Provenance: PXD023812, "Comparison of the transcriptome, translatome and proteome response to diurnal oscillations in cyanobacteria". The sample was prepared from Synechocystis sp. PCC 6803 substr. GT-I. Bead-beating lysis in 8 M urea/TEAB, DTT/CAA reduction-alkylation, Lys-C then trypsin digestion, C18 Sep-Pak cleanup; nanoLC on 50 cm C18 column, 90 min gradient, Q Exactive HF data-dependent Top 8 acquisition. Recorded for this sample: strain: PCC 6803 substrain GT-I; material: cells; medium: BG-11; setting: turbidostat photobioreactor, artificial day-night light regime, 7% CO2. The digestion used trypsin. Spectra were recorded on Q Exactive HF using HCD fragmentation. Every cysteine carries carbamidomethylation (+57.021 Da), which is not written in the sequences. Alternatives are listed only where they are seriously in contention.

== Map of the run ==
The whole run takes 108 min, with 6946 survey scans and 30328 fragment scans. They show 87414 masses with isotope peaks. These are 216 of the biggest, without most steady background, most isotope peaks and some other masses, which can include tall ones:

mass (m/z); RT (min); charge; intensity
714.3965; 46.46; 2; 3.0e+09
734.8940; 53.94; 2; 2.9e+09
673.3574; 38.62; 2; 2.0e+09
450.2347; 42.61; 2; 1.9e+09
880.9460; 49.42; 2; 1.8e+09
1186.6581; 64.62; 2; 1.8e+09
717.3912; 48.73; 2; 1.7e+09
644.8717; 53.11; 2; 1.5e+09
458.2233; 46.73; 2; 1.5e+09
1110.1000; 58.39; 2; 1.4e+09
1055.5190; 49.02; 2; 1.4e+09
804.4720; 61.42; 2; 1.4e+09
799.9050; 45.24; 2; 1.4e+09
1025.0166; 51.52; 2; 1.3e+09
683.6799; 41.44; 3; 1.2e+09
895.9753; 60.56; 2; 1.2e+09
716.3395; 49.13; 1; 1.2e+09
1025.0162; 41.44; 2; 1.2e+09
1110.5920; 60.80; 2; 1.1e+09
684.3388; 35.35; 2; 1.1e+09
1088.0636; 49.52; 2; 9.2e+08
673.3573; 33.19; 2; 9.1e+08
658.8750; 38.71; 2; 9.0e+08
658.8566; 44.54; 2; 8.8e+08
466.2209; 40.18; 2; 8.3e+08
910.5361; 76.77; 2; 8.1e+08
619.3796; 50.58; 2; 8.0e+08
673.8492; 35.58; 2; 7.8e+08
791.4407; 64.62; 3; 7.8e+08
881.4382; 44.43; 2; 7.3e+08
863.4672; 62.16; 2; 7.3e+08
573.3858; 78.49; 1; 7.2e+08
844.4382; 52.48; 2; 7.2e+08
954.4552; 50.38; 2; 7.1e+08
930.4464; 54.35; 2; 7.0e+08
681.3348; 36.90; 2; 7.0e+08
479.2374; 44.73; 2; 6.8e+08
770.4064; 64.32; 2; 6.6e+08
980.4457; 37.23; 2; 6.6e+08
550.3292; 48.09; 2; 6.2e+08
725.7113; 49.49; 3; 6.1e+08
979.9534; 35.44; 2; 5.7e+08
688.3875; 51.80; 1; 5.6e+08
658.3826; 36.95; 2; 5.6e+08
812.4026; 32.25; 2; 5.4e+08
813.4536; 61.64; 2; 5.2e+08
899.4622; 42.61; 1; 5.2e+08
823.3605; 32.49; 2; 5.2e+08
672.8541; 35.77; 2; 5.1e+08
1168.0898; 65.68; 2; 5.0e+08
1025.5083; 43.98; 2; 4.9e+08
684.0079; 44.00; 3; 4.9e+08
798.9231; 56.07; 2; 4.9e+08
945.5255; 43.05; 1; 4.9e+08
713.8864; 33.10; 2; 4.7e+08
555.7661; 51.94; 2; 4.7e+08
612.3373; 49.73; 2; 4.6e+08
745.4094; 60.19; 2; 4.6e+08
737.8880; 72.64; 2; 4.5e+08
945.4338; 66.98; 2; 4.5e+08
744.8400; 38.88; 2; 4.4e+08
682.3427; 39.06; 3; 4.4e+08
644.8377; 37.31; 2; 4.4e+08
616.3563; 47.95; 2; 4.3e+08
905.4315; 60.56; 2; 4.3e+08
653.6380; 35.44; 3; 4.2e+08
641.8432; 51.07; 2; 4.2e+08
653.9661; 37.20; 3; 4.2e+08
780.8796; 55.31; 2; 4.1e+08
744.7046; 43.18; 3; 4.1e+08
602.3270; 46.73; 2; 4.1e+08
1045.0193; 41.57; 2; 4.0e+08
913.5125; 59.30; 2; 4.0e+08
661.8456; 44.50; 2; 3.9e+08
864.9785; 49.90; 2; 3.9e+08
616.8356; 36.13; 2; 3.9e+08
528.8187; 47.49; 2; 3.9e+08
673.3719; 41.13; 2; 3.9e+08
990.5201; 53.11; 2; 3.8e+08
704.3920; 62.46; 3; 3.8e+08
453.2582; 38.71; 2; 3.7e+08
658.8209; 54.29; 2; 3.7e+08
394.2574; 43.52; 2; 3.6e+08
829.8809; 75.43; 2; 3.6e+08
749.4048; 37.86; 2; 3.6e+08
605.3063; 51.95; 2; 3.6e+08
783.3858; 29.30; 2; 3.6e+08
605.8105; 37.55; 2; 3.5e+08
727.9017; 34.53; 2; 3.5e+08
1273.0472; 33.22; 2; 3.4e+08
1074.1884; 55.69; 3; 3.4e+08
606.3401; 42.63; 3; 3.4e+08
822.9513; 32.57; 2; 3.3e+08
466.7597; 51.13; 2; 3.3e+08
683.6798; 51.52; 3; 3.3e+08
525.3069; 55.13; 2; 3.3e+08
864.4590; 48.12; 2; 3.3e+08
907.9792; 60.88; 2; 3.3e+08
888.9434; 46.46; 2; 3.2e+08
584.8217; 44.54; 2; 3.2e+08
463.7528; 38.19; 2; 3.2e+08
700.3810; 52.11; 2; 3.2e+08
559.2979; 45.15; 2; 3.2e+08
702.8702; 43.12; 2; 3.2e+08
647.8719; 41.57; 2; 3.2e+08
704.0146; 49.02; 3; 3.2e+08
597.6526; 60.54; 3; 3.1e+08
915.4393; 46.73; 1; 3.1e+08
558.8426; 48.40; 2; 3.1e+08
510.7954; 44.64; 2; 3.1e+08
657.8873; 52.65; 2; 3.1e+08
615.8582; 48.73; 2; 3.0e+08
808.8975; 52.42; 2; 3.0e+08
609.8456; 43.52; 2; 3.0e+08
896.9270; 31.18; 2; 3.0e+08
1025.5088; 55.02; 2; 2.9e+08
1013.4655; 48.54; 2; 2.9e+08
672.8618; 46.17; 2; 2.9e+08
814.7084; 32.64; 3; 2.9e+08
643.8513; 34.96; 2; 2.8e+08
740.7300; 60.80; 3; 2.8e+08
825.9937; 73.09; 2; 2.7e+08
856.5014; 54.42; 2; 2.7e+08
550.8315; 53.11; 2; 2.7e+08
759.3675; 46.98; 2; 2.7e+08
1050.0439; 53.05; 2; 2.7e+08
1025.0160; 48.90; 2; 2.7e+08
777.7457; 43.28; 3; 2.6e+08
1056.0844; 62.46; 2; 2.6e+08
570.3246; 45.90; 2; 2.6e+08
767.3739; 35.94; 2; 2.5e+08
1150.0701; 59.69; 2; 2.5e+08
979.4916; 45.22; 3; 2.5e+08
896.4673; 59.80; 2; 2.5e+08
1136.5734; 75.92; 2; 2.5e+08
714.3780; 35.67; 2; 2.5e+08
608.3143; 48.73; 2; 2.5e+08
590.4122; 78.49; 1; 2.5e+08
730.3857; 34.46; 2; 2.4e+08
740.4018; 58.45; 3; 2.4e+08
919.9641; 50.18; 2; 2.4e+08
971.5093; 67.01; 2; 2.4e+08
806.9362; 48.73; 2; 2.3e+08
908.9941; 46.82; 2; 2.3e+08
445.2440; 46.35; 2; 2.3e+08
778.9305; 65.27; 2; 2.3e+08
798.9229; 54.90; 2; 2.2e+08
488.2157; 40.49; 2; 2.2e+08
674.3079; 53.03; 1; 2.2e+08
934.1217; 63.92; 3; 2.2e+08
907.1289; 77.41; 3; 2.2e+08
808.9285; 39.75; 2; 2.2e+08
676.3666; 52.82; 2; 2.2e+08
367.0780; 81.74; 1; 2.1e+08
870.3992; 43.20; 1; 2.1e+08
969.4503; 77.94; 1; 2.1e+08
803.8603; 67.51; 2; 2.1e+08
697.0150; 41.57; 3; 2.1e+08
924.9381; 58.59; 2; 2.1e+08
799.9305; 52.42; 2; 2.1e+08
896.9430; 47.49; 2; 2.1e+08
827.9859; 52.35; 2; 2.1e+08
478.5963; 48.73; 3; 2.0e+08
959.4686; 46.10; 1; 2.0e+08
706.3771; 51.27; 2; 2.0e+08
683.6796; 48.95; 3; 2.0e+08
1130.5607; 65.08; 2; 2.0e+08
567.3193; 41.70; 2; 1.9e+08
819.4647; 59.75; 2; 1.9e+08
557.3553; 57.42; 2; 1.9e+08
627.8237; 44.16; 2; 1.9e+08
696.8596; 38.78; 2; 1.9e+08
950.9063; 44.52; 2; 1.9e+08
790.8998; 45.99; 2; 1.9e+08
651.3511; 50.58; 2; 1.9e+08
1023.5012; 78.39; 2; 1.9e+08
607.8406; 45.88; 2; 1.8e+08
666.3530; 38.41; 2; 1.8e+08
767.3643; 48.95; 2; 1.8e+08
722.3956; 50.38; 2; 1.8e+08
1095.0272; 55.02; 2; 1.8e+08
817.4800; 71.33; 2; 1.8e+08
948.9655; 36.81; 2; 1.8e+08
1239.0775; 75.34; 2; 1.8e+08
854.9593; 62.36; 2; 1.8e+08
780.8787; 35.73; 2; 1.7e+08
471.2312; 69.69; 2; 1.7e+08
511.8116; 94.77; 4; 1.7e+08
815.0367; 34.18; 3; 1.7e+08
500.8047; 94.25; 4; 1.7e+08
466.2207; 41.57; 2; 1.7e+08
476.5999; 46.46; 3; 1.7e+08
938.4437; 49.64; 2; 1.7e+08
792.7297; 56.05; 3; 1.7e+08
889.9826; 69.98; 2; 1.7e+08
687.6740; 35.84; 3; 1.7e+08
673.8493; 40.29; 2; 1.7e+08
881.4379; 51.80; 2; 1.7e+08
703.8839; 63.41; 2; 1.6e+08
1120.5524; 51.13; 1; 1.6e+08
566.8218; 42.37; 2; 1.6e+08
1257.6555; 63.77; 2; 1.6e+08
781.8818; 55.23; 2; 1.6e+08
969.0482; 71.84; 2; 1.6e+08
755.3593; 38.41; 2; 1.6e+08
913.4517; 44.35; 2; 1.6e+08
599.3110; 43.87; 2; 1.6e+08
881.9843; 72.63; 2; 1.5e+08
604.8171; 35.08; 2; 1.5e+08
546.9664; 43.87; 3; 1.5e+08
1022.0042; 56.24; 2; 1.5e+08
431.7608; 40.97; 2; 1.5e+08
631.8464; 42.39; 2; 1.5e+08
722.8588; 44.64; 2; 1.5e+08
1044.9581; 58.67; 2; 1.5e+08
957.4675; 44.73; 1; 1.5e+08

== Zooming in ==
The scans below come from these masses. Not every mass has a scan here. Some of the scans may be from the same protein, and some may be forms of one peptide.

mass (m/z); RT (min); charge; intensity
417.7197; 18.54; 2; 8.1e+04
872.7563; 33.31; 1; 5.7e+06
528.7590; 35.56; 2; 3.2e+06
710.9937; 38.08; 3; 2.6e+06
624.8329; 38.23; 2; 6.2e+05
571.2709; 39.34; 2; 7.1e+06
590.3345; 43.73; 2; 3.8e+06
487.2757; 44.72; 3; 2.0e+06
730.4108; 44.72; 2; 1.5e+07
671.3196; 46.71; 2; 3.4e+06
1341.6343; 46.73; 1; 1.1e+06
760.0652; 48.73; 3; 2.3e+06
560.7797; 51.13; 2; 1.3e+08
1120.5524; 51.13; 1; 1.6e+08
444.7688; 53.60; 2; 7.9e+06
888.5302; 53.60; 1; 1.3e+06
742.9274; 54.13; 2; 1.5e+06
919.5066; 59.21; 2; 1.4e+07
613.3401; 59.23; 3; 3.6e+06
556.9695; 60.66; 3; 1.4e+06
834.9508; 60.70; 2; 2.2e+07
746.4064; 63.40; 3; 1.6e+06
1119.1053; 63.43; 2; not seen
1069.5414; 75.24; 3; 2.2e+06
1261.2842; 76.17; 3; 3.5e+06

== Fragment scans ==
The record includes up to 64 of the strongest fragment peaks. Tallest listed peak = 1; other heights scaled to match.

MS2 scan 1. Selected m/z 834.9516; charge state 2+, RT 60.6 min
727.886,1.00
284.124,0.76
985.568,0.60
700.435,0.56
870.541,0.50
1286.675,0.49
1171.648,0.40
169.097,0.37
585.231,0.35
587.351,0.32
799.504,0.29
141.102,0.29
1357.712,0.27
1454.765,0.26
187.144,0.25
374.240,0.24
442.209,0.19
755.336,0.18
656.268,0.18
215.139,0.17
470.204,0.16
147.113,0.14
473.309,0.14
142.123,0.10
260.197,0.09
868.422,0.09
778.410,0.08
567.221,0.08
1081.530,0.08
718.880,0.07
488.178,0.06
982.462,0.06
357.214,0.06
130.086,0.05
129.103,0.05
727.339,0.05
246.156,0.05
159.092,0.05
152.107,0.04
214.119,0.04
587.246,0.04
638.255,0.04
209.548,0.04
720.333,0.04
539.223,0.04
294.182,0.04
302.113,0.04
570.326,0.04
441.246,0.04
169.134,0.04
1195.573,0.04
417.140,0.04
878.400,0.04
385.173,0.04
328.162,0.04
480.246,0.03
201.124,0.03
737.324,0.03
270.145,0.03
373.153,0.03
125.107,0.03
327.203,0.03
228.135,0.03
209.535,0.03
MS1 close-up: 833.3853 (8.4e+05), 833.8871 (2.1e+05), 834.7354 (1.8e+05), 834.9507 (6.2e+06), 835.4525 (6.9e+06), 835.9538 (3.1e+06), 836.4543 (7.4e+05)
Peak labels:
- y1-H2O, 129.103
- y1-NH3, 130.086
- internal-PA-CO, 141.102
- y1, 147.113
- imm(W), 159.092
- internal-PA, 169.097
- a2, 187.144
- internal-NV, 214.119
- b2, 215.139
- internal-LN, 228.135
- y2, 260.197
- internal-TPA, 270.145
- internal-PAD, 284.124
- b3-H2O, 294.182
- internal-DW, 302.113
- internal-VLN, 327.203
- internal-NVN, 328.162
- y3-NH3, 357.214
- internal-ADW, 373.153
- y3, 374.240
- internal-TPAD, 385.173
- internal-DWD, 417.140
- internal-LNVN, 441.246
- internal-PADW, 470.204
- y4, 473.309
- b5-H2O, 480.246
- internal-ADWD, 488.178
- y5-NH3, 570.326
- internal-PADWD, 585.231
- y5, 587.351
- internal-PADWDA, 656.268
- y6, 700.435
- y13-H2O++, 718.880
- y13++, 727.886
- y14++, 778.410
- y7, 799.504
- y8, 870.541
- y9, 985.568
- y10, 1171.648
- y11, 1286.675
- y12, 1357.712
- y13, 1454.765
Proposed sequence: LTPADWDAVLNVNLK [0.99]

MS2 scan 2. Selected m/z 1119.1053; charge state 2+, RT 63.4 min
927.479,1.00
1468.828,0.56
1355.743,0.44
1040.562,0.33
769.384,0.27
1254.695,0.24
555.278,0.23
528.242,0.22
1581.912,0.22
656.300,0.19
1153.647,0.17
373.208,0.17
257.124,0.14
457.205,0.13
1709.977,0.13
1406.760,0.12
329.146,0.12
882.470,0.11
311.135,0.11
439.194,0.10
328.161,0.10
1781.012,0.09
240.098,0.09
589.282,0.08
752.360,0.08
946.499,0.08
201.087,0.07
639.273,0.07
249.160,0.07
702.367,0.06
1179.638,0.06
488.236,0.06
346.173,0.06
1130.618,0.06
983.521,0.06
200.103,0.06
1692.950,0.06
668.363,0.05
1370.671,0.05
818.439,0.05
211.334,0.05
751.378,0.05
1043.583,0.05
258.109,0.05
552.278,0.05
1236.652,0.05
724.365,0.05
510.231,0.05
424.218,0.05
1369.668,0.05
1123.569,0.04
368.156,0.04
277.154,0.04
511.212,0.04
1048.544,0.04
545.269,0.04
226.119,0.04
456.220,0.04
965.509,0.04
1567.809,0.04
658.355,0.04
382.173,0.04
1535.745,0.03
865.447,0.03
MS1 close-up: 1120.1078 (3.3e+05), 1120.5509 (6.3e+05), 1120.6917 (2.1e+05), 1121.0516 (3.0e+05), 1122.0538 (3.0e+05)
Peak labels:
- internal-QA, 200.103
- b2, 201.087
- internal-PQ, 226.119
- internal-EQ-H2O, 240.098
- internal-QQ, 257.124
- internal-EQ, 258.109
- b3-H2O, 311.135
- internal-QQA, 328.161
- b3, 329.146
- y3, 373.208
- b4-H2O, 439.194
- internal-QQAQ, 456.220
- b4, 457.205
- y4, 488.236
- b5-H2O, 510.231
- b5-NH3, 511.212
- b5, 528.242
- internal-PQLTD, 555.278
- y5, 589.282
- b6-NH3, 639.273
- b6, 656.300
- y6, 702.367
- b7-H2O, 751.378
- b7-NH3, 752.360
- b7, 769.384
- b8-NH3, 865.447
- b8, 882.470
- y8, 927.479
- b9-H2O, 965.509
- b9, 983.521
- y9, 1040.562
- y10, 1153.647
- b11-H2O, 1179.638
- y11, 1254.695
- y12, 1355.743
- y13, 1468.828
- y14, 1581.912
- y15-NH3, 1692.950
- y15, 1709.977
- y16, 1781.012
Proposed sequence: AEQQAQILTTLLPQLTDPEK [0.99]

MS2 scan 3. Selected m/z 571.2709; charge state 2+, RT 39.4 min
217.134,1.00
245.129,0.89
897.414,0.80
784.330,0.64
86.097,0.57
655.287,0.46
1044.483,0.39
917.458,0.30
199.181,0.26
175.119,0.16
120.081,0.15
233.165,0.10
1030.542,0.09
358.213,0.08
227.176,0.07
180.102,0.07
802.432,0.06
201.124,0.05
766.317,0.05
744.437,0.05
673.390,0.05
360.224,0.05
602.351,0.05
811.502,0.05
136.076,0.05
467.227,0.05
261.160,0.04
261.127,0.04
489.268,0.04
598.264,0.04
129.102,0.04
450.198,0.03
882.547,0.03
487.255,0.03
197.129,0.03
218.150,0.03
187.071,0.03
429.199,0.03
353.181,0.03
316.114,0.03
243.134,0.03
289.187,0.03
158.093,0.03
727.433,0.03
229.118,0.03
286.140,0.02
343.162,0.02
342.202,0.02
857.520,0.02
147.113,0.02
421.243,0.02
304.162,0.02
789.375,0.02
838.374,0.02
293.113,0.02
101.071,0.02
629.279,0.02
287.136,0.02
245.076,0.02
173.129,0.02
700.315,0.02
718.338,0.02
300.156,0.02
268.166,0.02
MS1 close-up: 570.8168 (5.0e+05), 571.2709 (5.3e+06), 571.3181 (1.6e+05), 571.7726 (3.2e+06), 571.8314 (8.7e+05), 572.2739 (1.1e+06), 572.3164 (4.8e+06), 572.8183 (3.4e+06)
Peak labels:
- imm(L/I), 86.097
- imm(F), 120.081
- imm(Y), 136.076
- y1-NH3, 158.093
- y1, 175.119
- internal-EG, 187.071
- a2, 217.134
- internal-FI-CO, 233.165
- internal-IE, 243.134
- b2, 245.129
- internal-FI, 261.160
- y2-NH3, 287.136
- internal-YE, 293.113
- internal-IEG, 300.156
- y2, 304.162
- b3, 358.213
- y3-NH3, 450.198
- y3, 467.227
- b4, 487.255
- y4, 598.264
- y5, 655.287
- y6-H2O, 766.317
- y6, 784.330
- b7, 838.374
- y7, 897.414
- y8, 1044.483
Proposed sequence: PFIEGMYER [0.99]

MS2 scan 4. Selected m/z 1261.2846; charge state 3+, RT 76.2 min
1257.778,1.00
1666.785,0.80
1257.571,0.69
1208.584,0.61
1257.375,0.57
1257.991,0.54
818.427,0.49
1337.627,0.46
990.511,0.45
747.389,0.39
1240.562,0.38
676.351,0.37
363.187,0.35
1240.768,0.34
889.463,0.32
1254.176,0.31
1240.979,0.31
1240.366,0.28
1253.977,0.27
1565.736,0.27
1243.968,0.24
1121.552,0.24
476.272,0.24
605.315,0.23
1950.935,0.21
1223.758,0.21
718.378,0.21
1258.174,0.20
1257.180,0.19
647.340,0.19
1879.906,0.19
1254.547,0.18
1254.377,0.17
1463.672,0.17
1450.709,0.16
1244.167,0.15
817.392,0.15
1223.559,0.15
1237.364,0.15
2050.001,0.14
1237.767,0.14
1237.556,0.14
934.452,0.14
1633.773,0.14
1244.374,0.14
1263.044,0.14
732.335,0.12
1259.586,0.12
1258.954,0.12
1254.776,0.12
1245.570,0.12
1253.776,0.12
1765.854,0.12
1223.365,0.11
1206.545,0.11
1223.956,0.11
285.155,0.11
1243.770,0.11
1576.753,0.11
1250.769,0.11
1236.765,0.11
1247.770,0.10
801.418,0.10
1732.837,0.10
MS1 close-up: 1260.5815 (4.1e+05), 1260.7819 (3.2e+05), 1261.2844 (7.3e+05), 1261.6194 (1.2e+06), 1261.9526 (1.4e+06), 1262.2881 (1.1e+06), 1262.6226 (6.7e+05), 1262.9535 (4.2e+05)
Peak labels:
- internal-VAN, 285.155
- y3, 363.187
- y4, 476.272
- y5, 605.315
- b6, 647.340
- y6, 676.351
- b7, 718.378
- y7, 747.389
- b8-H2O, 801.418
- y8, 818.427
- y9, 889.463
- b9, 934.452
- y10, 990.511
- y11, 1121.552
- y12, 1208.584
- b13-H2O, 1245.570
- y13, 1337.627
- y14, 1450.709
- b15, 1463.672
- y15, 1565.736
- b16, 1576.753
- b17, 1633.773
- y16, 1666.785
- b18, 1732.837
- y17, 1765.854
- y18, 1879.906
- y19, 1950.935
- y20, 2050.001
Proposed sequence: VAFTDLATDGGNTEALGVVANVTDLESMTAAAAEITDK [0.99]

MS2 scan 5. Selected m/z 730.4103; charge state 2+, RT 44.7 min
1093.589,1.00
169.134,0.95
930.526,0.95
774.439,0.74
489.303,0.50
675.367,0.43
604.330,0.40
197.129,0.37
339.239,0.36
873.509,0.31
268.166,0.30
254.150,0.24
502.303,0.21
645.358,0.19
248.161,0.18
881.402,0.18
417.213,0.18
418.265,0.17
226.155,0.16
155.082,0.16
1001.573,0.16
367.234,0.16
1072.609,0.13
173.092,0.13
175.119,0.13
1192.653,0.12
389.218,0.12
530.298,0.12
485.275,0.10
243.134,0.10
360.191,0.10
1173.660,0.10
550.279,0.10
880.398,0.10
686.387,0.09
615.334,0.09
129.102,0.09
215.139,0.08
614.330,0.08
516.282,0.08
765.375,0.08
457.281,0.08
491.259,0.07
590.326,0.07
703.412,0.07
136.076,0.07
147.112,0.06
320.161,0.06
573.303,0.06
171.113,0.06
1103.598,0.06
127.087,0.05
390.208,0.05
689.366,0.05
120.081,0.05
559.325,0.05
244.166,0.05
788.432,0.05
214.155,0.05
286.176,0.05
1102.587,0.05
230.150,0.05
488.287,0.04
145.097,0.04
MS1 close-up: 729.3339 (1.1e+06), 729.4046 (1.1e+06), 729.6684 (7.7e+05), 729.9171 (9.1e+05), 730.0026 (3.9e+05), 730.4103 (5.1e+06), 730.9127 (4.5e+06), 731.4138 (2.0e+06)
Peak labels:
- internal-GP-CO, 127.087
- y1-H2O, 129.102
- imm(Y), 136.076
- y1, 147.112
- internal-GP, 155.082
- internal-PV-CO, 169.134
- b2, 171.113
- internal-PV, 197.129
- internal-IT, 215.139
- y2-H2O, 230.150
- y2, 248.161
- internal-GPV, 254.150
- b3, 268.166
- internal-VYG, 320.161
- a4, 339.239
- internal-PVY, 360.191
- b4, 367.234
- internal-GPVY, 417.213
- y4, 418.265
- y5, 489.303
- a5, 502.303
- internal-PVYGV, 516.282
- b5, 530.298
- y6, 604.330
- y13++, 645.358
- y7, 675.367
- b7, 686.387
- y8, 774.439
- y9, 873.509
- y10, 930.526
- y11, 1093.589
- y12, 1192.653
Proposed sequence: LGPVYGVVAN[+0.9840]AGITK [0.99]

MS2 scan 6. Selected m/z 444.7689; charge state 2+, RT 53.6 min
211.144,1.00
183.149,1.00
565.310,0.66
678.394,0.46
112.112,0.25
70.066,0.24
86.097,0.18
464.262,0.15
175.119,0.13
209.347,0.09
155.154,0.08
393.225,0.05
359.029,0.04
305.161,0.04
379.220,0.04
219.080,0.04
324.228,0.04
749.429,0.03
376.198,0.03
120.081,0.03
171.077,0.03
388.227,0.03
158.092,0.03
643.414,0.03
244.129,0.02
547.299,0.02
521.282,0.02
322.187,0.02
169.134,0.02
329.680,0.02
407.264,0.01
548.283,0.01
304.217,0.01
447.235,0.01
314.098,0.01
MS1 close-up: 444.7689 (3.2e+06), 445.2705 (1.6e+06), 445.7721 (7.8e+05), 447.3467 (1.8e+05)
Peak labels:
- imm(L/I), 86.097
- a1, 112.112
- imm(F), 120.081
- y1-NH3, 158.092
- y1, 175.119
- a2, 183.149
- b2, 211.144
- internal-TAA, 244.129
- y2-NH3, 305.161
- y2, 322.187
- b3, 324.228
- y3-NH3, 376.198
- y3, 393.225
- b4-H2O, 407.264
- y4-NH3, 447.235
- y4, 464.262
- y5-H2O, 547.299
- y5-NH3, 548.283
- y5, 565.310
- y6, 678.394
- y7, 749.429
Proposed sequence: [+26.0157]-LAITAAFR [0.90]

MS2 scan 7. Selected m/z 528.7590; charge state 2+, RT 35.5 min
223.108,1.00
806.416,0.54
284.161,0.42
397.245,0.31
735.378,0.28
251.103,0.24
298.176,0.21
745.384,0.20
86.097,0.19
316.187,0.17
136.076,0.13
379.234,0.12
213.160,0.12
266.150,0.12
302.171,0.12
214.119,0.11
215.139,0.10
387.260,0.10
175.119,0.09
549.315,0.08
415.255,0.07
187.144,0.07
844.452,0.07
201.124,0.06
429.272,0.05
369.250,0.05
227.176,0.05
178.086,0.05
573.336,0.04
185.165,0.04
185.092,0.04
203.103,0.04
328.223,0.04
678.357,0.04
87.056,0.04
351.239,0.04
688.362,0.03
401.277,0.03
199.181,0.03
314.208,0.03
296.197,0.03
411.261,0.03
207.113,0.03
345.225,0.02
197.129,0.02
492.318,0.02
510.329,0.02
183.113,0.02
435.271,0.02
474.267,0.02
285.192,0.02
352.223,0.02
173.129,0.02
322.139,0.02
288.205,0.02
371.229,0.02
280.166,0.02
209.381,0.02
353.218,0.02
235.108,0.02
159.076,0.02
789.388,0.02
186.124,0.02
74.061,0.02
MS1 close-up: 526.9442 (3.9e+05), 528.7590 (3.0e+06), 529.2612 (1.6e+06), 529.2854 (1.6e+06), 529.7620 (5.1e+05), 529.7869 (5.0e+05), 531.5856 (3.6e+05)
Peak labels:
- imm(L/I), 86.097
- imm(N), 87.056
- imm(Y), 136.076
- y1, 175.119
- internal-YA-CO, 207.113
- a2, 223.108
- internal-YA, 235.108
- b2, 251.103
- y2, 288.205
- b3, 322.139
- y3, 435.271
- y4, 549.315
- y5, 678.357
- y6, 735.378
- y7-NH3, 789.388
- y7, 806.416
Proposed sequence: SYAGENFLR [0.99]
Probable second peptide in the scan: GGVVGDVEGLR/2 at m/z 529.29, with b3 214.119, y3 345.225, y4 474.267, y5 573.336, y6 688.362, y7 745.384, y8 844.452

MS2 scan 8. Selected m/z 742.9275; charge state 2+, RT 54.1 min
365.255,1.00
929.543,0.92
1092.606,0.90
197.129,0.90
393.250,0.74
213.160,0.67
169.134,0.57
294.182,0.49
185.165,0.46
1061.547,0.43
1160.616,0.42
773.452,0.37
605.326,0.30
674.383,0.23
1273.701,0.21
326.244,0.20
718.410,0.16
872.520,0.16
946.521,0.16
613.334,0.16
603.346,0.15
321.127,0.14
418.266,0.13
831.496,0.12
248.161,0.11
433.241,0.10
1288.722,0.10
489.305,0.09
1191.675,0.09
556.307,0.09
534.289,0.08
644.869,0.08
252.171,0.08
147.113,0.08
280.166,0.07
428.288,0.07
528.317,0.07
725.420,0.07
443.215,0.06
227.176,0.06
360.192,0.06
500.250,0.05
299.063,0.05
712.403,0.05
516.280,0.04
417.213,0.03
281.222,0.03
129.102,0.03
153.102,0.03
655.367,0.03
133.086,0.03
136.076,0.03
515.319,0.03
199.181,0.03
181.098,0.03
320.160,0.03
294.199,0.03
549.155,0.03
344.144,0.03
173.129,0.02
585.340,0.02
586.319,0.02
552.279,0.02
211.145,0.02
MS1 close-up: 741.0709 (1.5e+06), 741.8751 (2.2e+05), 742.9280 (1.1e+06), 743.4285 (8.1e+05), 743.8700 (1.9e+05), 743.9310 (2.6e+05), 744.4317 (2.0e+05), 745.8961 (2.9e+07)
Against scan 5, the neutral mass is about 25.03 Da heavier. The peaks in common include that scan's y1, y2, y4 and y5.
Peak labels:
- y1-H2O, 129.102
- imm(Y), 136.076
- y1, 147.113
- a2, 169.134
- b2, 197.129
- y2, 248.161
- b3, 294.182
- internal-VYG, 320.160
- internal-PVY, 360.192
- a4, 365.255
- b4, 393.250
- internal-GPVY, 417.213
- y4, 418.266
- y5, 489.305
- internal-PVYGV, 516.280
- a5, 528.317
- b5, 556.307
- y6-H2O, 585.340
- y6-NH3, 586.319
- y6, 603.346
- b6, 613.334
- y13++, 644.869
- y7, 674.383
- b7, 712.403
- y8, 773.452
- y9, 872.520
- y10, 929.543
- y11, 1092.606
- y12, 1191.675
- y13, 1288.722
Proposed sequence: [+26.0157]-LGPVYGVVANAGITK [0.90]

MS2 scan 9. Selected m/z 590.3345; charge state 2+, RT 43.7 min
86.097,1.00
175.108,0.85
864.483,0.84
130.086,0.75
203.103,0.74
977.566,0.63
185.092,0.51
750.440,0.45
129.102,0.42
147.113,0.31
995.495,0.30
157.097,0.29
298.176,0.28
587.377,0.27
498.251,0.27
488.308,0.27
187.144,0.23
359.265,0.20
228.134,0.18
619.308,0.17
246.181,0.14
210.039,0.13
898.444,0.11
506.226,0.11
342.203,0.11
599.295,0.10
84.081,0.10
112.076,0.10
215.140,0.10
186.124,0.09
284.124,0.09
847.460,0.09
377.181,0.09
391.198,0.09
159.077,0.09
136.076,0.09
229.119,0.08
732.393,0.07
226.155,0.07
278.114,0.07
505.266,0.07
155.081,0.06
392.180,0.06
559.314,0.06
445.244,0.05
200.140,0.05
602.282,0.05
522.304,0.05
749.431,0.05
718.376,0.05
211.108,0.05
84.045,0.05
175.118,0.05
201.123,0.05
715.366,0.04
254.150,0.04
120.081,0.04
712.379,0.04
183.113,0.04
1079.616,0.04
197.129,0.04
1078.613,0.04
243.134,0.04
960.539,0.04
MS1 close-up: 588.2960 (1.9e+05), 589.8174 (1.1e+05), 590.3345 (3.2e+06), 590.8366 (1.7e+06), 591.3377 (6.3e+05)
Peak labels:
- imm(E-H2O), 84.045
- imm(K-NH3), 84.081
- imm(L/I), 86.097
- y1-H2O, 129.102
- y1-NH3, 130.086
- imm(Y), 136.076
- y1, 147.113
- a2, 175.108
- b2-H2O, 185.092
- internal-TL-CO, 187.144
- internal-TL-H2O, 197.129
- internal-LN-CO, 200.140
- internal-VE-CO, 201.123
- b2, 203.103
- internal-VE-H2O, 211.108
- internal-TL, 215.140
- internal-LN, 228.134
- internal-VE, 229.119
- internal-EL, 243.134
- y2, 246.181
- internal-NY, 278.114
- b3-H2O, 298.176
- internal-VEL, 342.203
- y3, 359.265
- internal-NYV, 377.181
- internal-LNY, 391.198
- internal-YVE, 392.180
- y4, 488.308
- internal-YVEL, 505.266
- internal-NYVE, 506.226
- y5, 587.377
- y6, 750.440
- y7-NH3, 847.460
- y7, 864.483
- y8-NH3, 960.539
- y8, 977.566
- y9, 1078.613
- y9 13C, 1079.616
Proposed sequence: TTLNYVELVK [0.99]

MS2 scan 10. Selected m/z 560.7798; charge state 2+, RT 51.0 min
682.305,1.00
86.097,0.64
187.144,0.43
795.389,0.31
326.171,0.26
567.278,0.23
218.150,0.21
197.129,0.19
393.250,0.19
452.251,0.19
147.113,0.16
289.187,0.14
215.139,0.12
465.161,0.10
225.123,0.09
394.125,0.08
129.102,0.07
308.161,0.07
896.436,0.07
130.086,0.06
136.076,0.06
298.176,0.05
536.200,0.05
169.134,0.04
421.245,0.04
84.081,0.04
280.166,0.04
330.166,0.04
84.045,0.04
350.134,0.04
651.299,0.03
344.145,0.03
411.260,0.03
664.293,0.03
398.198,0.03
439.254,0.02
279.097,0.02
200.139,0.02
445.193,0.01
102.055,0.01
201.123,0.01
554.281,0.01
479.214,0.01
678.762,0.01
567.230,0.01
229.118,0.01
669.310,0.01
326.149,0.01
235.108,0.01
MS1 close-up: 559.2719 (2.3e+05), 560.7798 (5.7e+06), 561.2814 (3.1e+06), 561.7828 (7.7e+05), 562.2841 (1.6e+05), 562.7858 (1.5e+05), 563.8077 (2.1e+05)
Peak labels:
- a1, 84.045
- imm(K-NH3), 84.081
- imm(L/I), 86.097
- y1-H2O, 129.102
- y1-NH3, 130.086
- imm(Y), 136.076
- y1, 147.113
- internal-LT-CO, 187.144
- a2, 197.129
- y2-H2O, 200.139
- y2-NH3, 201.123
- internal-LT, 215.139
- y2, 218.150
- b2, 225.123
- internal-LD, 229.118
- internal-YA, 235.108
- internal-DY, 279.097
- y3, 289.187
- a3, 298.176
- b3-H2O, 308.161
- b3, 326.171
- internal-TLD, 330.166
- internal-LDD, 344.145
- internal-DYA, 350.134
- internal-DDY, 394.125
- y7++, 398.198
- a4, 411.260
- b4-H2O, 421.245
- b4, 439.254
- internal-TLDD, 445.193
- y4, 452.251
- internal-DDYA, 465.161
- b5, 554.281
- y5, 567.278
- b6-H2O, 651.299
- y6-H2O, 664.293
- b6, 669.310
- y6, 682.305
- y7, 795.389
- y8, 896.436
Proposed sequence: [-17.0265]-QLTLDDYAAK [0.99]

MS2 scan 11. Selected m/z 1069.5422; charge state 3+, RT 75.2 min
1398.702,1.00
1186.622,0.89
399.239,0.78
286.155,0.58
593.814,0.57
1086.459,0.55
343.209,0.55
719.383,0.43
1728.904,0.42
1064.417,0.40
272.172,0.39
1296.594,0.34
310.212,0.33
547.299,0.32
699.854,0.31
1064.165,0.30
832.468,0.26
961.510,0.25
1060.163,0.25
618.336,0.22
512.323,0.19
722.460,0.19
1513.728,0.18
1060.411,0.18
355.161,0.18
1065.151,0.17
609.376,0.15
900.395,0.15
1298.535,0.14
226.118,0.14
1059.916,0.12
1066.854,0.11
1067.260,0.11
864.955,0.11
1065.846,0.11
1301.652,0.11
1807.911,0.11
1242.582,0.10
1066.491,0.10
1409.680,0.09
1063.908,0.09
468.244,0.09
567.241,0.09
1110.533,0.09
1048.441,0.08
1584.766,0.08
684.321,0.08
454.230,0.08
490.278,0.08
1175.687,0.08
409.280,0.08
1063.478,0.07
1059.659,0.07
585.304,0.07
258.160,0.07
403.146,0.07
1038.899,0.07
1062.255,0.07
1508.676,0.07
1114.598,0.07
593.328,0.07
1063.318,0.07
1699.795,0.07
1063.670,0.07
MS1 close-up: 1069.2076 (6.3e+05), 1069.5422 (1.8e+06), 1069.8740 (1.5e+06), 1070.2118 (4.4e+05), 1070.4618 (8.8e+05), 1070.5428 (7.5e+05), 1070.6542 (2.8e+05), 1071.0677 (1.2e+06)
Peak labels:
- internal-PQ, 226.118
- a2, 258.160
- y2, 272.172
- b2, 286.155
- y3, 343.209
- internal-PQE, 355.161
- b3, 399.239
- internal-TDAD, 403.146
- internal-PGDLA, 454.230
- internal-PQEL, 468.244
- y4, 490.278
- b4, 512.323
- y5, 547.299
- internal-PDPQE, 567.241
- y11-NH3++, 585.304
- internal-PLPGDL, 593.328
- y11++, 593.814
- b5, 609.376
- y6, 618.336
- y13++, 699.854
- y7, 719.383
- b6, 722.460
- y8, 832.468
- y9, 961.510
- b11, 1175.687
- y11, 1186.622
- y24++, 1242.582
- y12, 1301.652
- y13, 1398.702
- y14, 1513.728
- y15, 1584.766
- y16, 1699.795
- b17, 1807.911
Proposed sequence: VWLLPLPGDLATETDADPDPQELTAGFAPR isolated at M+1 [0.99]

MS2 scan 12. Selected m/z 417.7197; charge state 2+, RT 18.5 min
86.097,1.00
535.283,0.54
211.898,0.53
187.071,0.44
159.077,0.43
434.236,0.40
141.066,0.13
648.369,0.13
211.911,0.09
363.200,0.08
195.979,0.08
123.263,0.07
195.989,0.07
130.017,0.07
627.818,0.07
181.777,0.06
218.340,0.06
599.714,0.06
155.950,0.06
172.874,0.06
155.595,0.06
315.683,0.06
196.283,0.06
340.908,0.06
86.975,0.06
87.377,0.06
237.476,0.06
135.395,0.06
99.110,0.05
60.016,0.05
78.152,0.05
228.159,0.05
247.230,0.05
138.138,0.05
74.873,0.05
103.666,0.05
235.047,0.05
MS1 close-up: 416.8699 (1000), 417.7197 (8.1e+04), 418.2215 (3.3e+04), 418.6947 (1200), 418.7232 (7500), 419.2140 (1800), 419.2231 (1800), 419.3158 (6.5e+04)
Peak labels:
- imm(L/I), 86.097
- a2, 159.077
- b2, 187.071
- y6-H2O++, 315.683
- y3, 363.200
- y4, 434.236
- y5, 535.283
- y6, 648.369
Proposed sequence: GELTATSR [0.99]

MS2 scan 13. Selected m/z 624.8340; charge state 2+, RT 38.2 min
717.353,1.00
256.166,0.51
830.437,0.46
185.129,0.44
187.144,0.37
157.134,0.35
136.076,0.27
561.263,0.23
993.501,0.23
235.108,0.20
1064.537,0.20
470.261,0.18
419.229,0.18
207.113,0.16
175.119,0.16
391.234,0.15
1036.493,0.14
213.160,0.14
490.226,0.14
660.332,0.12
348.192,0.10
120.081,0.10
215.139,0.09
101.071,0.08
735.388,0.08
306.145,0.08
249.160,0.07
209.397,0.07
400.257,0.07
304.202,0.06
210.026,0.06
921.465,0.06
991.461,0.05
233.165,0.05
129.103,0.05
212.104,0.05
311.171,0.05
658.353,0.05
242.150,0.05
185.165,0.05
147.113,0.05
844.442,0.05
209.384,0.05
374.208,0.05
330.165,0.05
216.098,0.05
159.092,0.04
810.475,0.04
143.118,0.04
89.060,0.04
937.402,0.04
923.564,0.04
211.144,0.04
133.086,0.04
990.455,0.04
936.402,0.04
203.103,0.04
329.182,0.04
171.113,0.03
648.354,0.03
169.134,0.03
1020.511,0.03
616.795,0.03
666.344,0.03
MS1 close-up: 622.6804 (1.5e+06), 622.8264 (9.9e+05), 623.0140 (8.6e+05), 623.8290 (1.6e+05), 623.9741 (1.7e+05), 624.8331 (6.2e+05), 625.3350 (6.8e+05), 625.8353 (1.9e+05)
Peak labels:
- imm(Y), 136.076
- internal-IG-CO, 143.118
- a2, 157.134
- internal-IG, 171.113
- y1, 175.119
- b2, 185.129
- internal-AY-CO, 207.113
- internal-AY, 235.108
- b3, 256.166
- internal-LAY, 348.192
- a4, 391.234
- b4, 419.229
- y4, 490.226
- y5, 561.263
- y6, 660.332
- y7, 717.353
- y8, 830.437
- y9, 993.501
- y10, 1064.537
Proposed sequence: ALAYIGVAGEER [0.99]
Probable second peptide in the scan: TLDWSATTVEK/2 at m/z 625.82, with y1 147.113, b2 215.139, b3 330.165, y6 648.354, y7 735.388, y8 921.465, y9 1036.493

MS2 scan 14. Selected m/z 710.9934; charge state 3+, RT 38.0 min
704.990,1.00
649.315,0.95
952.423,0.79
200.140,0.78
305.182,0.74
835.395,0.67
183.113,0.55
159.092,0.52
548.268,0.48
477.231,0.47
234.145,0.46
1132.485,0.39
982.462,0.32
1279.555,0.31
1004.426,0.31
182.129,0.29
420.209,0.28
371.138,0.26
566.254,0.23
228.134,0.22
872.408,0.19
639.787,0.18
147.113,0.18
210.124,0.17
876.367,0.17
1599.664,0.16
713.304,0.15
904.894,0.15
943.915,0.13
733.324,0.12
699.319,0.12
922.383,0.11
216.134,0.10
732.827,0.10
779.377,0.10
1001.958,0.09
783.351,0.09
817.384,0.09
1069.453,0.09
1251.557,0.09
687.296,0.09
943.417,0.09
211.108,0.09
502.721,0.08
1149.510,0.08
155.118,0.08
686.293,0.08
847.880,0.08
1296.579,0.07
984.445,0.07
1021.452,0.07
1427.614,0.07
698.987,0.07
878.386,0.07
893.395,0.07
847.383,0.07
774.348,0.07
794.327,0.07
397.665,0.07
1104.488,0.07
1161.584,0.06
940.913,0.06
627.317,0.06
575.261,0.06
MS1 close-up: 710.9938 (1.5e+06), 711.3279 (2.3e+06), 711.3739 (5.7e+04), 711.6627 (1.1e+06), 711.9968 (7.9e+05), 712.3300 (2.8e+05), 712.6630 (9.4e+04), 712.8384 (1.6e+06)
Peak labels:
- y1, 147.113
- imm(W), 159.092
- a2, 200.140
- b2-H2O, 210.124
- b2-NH3, 211.108
- y2-H2O, 216.134
- b2, 228.134
- y2, 234.145
- y3, 305.182
- b3-NH3, 371.138
- y4, 420.209
- y5, 477.231
- b8-NH3++, 502.721
- y6, 548.268
- b9-H2O++, 566.254
- b9++, 575.261
- b10-H2O++, 639.787
- y7, 649.315
- p-H2O+++, 704.990
- b6-NH3, 713.304
- b11-H2O++, 732.827
- b11-NH3++, 733.324
- y13++, 779.377
- b12-H2O++, 783.351
- y8-H2O, 817.384
- y8, 835.395
- b14-H2O++, 847.383
- b14-NH3++, 847.880
- y15++, 872.408
- b7-NH3, 876.367
- b7, 893.395
- b15-H2O++, 904.894
- b16-NH3++, 940.913
- y16-H2O++, 943.417
- y16-NH3++, 943.915
- y16++, 952.423
- y9, 982.462
- y17++, 1001.958
- b8-NH3, 1004.426
- b8, 1021.452
- b9-NH3, 1132.485
- b9, 1149.510
- b10-NH3, 1279.555
- b10, 1296.579
Proposed sequence: QVCADRYQQFWTAGN[+0.9840]ASK [0.99]

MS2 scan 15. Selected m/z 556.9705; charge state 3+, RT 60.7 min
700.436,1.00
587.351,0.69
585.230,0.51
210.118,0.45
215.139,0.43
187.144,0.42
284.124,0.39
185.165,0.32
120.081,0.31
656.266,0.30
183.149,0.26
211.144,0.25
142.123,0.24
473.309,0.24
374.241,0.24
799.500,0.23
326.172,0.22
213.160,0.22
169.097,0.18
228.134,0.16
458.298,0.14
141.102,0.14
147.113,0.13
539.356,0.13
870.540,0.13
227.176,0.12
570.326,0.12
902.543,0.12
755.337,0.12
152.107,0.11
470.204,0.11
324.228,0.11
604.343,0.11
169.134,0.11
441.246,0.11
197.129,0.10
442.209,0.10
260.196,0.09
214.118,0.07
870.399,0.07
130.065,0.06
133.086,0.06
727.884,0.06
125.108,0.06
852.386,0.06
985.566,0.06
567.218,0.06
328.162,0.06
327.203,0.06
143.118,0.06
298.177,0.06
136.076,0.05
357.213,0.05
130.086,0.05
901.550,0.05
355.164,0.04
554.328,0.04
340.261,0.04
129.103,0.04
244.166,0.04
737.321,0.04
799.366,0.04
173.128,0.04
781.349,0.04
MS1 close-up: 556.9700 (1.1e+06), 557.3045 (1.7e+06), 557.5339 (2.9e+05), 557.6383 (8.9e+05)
The same neutral mass as scan 1, in a different charge state and at about the same time. Recurring here: scan 1's y3, y4, y5, y6, y7, y8, y9 and y13++.
Peak labels:
- y1-H2O, 129.103
- y1-NH3, 130.086
- internal-PA-CO, 141.102
- y1, 147.113
- internal-PA, 169.097
- internal-VL-CO, 185.165
- a2, 187.144
- b2-H2O, 197.129
- internal-VL, 213.160
- internal-NV, 214.118
- b2, 215.139
- internal-LN, 228.134
- y2, 260.196
- internal-PAD, 284.124
- internal-VLN, 327.203
- internal-NVN, 328.162
- y3-NH3, 357.213
- y3, 374.241
- internal-LNVN, 441.246
- internal-PADW, 470.204
- y4, 473.309
- y5-NH3, 570.326
- internal-PADWD, 585.230
- y5, 587.351
- internal-PADWDA, 656.266
- y6, 700.436
- y13++, 727.884
- b7-H2O, 781.349
- b7, 799.366
- y7, 799.500
- b8-H2O, 852.386
- b8, 870.399
- y8, 870.540
- y9, 985.566
Proposed sequence: LTPADWDAVLNVNLK [0.99]

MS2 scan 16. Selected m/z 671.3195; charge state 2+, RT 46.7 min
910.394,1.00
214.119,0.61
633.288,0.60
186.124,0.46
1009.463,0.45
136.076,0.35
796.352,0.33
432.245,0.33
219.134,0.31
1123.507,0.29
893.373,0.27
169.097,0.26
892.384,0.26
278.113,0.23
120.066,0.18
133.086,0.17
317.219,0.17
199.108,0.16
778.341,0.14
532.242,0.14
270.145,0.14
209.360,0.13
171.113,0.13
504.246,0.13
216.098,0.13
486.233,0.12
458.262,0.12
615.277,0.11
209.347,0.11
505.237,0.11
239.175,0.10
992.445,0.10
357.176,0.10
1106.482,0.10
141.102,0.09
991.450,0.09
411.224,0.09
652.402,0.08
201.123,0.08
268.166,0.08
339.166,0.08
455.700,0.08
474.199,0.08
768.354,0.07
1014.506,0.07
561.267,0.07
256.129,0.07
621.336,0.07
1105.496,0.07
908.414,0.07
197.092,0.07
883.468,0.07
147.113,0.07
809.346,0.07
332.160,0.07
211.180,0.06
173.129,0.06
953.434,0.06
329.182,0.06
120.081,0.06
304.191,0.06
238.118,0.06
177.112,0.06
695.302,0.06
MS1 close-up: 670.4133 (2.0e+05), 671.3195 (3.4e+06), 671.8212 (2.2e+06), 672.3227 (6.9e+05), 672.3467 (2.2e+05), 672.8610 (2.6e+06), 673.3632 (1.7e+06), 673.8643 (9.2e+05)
Peak labels:
- y1, 120.066
- imm(F), 120.081
- imm(Y), 136.076
- internal-PA-CO, 141.102
- internal-PA, 169.097
- a2, 171.113
- internal-NV-CO, 186.124
- b2, 199.108
- y2-H2O, 201.123
- internal-NV, 214.119
- y2, 219.134
- internal-PAS-H2O, 238.118
- internal-PAS, 256.129
- b3, 270.145
- internal-YN, 278.113
- a4, 329.182
- b4-H2O, 339.166
- b4, 357.176
- y4, 432.245
- b5-H2O, 486.233
- b5, 504.246
- internal-PASFE, 532.242
- b6-H2O, 615.277
- b6, 633.288
- internal-PASFEY, 695.302
- a7, 768.354
- b7-H2O, 778.341
- b7, 796.352
- b8-H2O, 892.384
- b8-NH3, 893.373
- b8, 910.394
- b9-H2O, 991.450
- b9-NH3, 992.445
- b9, 1009.463
- b10-H2O, 1105.496
- b10-NH3, 1106.482
- b10, 1123.507
Proposed sequence: TPASFEYNVNVT [0.98]

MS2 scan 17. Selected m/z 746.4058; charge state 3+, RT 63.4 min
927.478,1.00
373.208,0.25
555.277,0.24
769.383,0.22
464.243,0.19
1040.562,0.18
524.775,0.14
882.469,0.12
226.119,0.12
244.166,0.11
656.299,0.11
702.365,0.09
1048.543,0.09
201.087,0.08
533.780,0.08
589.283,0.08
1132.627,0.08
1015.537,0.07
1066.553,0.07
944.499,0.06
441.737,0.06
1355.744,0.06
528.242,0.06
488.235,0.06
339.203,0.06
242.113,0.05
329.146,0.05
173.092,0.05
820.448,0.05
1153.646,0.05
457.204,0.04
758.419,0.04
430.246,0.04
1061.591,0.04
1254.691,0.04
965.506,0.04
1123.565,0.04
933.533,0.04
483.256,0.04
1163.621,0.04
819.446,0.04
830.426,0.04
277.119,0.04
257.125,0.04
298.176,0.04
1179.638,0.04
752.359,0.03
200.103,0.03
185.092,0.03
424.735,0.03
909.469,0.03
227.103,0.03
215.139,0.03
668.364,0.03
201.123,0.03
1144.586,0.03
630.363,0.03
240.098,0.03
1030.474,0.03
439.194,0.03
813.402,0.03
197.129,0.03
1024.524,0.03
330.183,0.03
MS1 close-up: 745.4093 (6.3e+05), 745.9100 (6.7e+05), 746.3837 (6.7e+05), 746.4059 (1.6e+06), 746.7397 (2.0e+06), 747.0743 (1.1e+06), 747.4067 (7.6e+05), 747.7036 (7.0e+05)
Same neutral mass as scan 2, at another charge and at about the same time. Shared peaks include that scan's y4, y5, y6, y8, y9, y10, y11 and y12.
Peak labels:
- a2, 173.092
- internal-LT-H2O, 197.129
- internal-QA, 200.103
- b2, 201.087
- internal-LT, 215.139
- internal-PQ, 226.119
- internal-PE, 227.103
- internal-QQ, 257.125
- b3, 329.146
- internal-LPQ, 339.203
- y3, 373.208
- b4-H2O, 439.194
- b4, 457.204
- y8++, 464.243
- y4, 488.235
- b5, 528.242
- internal-PQLTD, 555.277
- y5, 589.283
- b6, 656.299
- y6, 702.365
- b7-NH3, 752.359
- b7, 769.383
- y7-NH3, 813.402
- y7, 830.426
- b8, 882.469
- y8-H2O, 909.469
- y8, 927.478
- b9-H2O, 965.506
- y9, 1040.562
- b10-H2O, 1066.553
- y10, 1153.646
- b11-H2O, 1179.638
- y11, 1254.691
- y12, 1355.744
Proposed sequence: AEQQAQILTTLLPQLTDPEK [0.99]

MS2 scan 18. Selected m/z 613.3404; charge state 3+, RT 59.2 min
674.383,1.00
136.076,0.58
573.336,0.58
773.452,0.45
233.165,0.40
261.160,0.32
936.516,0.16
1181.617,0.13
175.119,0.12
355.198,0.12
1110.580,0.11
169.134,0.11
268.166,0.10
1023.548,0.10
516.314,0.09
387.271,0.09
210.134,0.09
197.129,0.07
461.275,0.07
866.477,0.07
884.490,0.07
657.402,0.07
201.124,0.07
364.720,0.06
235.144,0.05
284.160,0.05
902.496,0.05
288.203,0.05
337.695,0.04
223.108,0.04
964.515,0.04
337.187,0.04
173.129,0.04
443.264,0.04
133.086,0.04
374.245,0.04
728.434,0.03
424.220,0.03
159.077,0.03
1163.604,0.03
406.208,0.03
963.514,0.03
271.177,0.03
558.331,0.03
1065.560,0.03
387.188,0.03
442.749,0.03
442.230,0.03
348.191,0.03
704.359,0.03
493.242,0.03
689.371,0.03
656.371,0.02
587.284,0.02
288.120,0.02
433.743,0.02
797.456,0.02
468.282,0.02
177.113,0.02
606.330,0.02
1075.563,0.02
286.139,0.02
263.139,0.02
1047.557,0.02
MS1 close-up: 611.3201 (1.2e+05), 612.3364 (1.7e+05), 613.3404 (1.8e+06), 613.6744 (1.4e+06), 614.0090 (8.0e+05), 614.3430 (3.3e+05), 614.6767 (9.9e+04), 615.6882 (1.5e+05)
Peak labels:
- imm(Y), 136.076
- internal-AS, 159.077
- internal-PV-CO, 169.134
- internal-LS-CO, 173.129
- y1, 175.119
- internal-PV, 197.129
- internal-LS, 201.124
- a2, 233.165
- internal-YV-CO, 235.144
- b2, 261.160
- internal-YV, 263.139
- internal-PVA, 268.166
- y2-NH3, 271.177
- internal-SPV, 284.160
- internal-GEV, 286.139
- internal-TGE, 288.120
- y2, 288.203
- y6++, 337.695
- internal-SPVA, 355.198
- b3, 374.245
- internal-VTGE, 387.188
- y3, 387.271
- internal-PVASS, 442.230
- b4-H2O, 443.264
- b4, 461.275
- y4, 516.314
- b5, 558.331
- y5, 573.336
- y6-H2O, 656.371
- b6, 657.402
- y6, 674.383
- y13++, 689.371
- b7, 728.434
- y7, 773.452
- b8-H2O, 797.456
- b9-H2O, 884.490
- b9, 902.496
- y8, 936.516
- y9, 1023.548
- b10-H2O, 1047.557
- b10, 1065.560
- y10, 1110.580
- y11-H2O, 1163.604
- y11, 1181.617
Proposed sequence: FLLSPVASSYVTGEVLR [0.99]

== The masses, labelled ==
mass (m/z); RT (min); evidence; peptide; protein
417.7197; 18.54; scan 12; GELTATSR; fbaA
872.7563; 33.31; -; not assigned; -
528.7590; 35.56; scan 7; SYAGENFLR; fbaA
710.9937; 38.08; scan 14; QVCADRYQQFWTAGN[+0.9840]ASK; fbaA
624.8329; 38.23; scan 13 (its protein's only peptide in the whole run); ALAYIGVAGEER; Slr1721 protein (P73852) (rests on one peptide)
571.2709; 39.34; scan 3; PFIEGMYER; phaB
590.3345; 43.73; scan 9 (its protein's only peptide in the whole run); TTLNYVELVK; Slr0287 protein (P74411) (rests on one peptide)
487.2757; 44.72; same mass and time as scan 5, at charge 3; LGPVYGVVAN[+0.9840]AGITK; phaB
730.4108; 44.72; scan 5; LGPVYGVVAN[+0.9840]AGITK; phaB
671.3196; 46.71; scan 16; TPASFEYNVNVT; fbaA
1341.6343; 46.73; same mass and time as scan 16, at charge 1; TPASFEYNVNVT; fbaA
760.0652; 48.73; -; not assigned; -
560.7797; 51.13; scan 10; [-17.0265]-QLTLDDYAAK; fbaA
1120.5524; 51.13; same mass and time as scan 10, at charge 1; [-17.0265]-QLTLDDYAAK; fbaA
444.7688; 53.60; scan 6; [+26.0157]-LAITAAFR; fbaA
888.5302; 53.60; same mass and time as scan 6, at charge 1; [+26.0157]-LAITAAFR; fbaA
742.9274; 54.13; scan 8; [+26.0157]-LGPVYGVVANAGITK; phaB
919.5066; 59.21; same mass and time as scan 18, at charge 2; FLLSPVASSYVTGEVLR; phaB
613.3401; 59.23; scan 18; FLLSPVASSYVTGEVLR; phaB
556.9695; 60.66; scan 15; LTPADWDAVLNVNLK; phaB
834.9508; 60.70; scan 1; LTPADWDAVLNVNLK; phaB
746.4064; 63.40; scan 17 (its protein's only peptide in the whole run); AEQQAQILTTLLPQLTDPEK; mrnC (rests on one peptide)
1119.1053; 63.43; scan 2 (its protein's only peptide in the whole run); AEQQAQILTTLLPQLTDPEK; mrnC (rests on one peptide)
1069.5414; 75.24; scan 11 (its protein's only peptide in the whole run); VWLLPLPGDLATETDADPDPQELTAGFAPR isolated at M+1; Slr1721 protein (P73852) (rests on one peptide)
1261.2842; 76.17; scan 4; VAFTDLATDGGNTEALGVVANVTDLESMTAAAAEITDK; phaB

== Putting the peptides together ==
- Scans 1, 3, 4, 5, 8, 15 and 18: 5 peptides of Acetoacetyl-CoA reductase (phaB, P73826). These scans cover residues 35-87, 94-108, 116-124 and 217-233 of its 240 residues.
- Scans 6, 7, 10, 12, 14 and 16: 6 peptides of Fructose-bisphosphate aldolase class 2 (fbaA, Q55664). These scans cover residues 55-63, 114-125, 282-289, 314-331, 334-343 and 347-354 of its 359 residues.
- Scans 11 and 13: 2 peptides of Slr1721 protein (slr1721, P73852). These scans cover residues 140-151 and 460-489 of its 492 residues.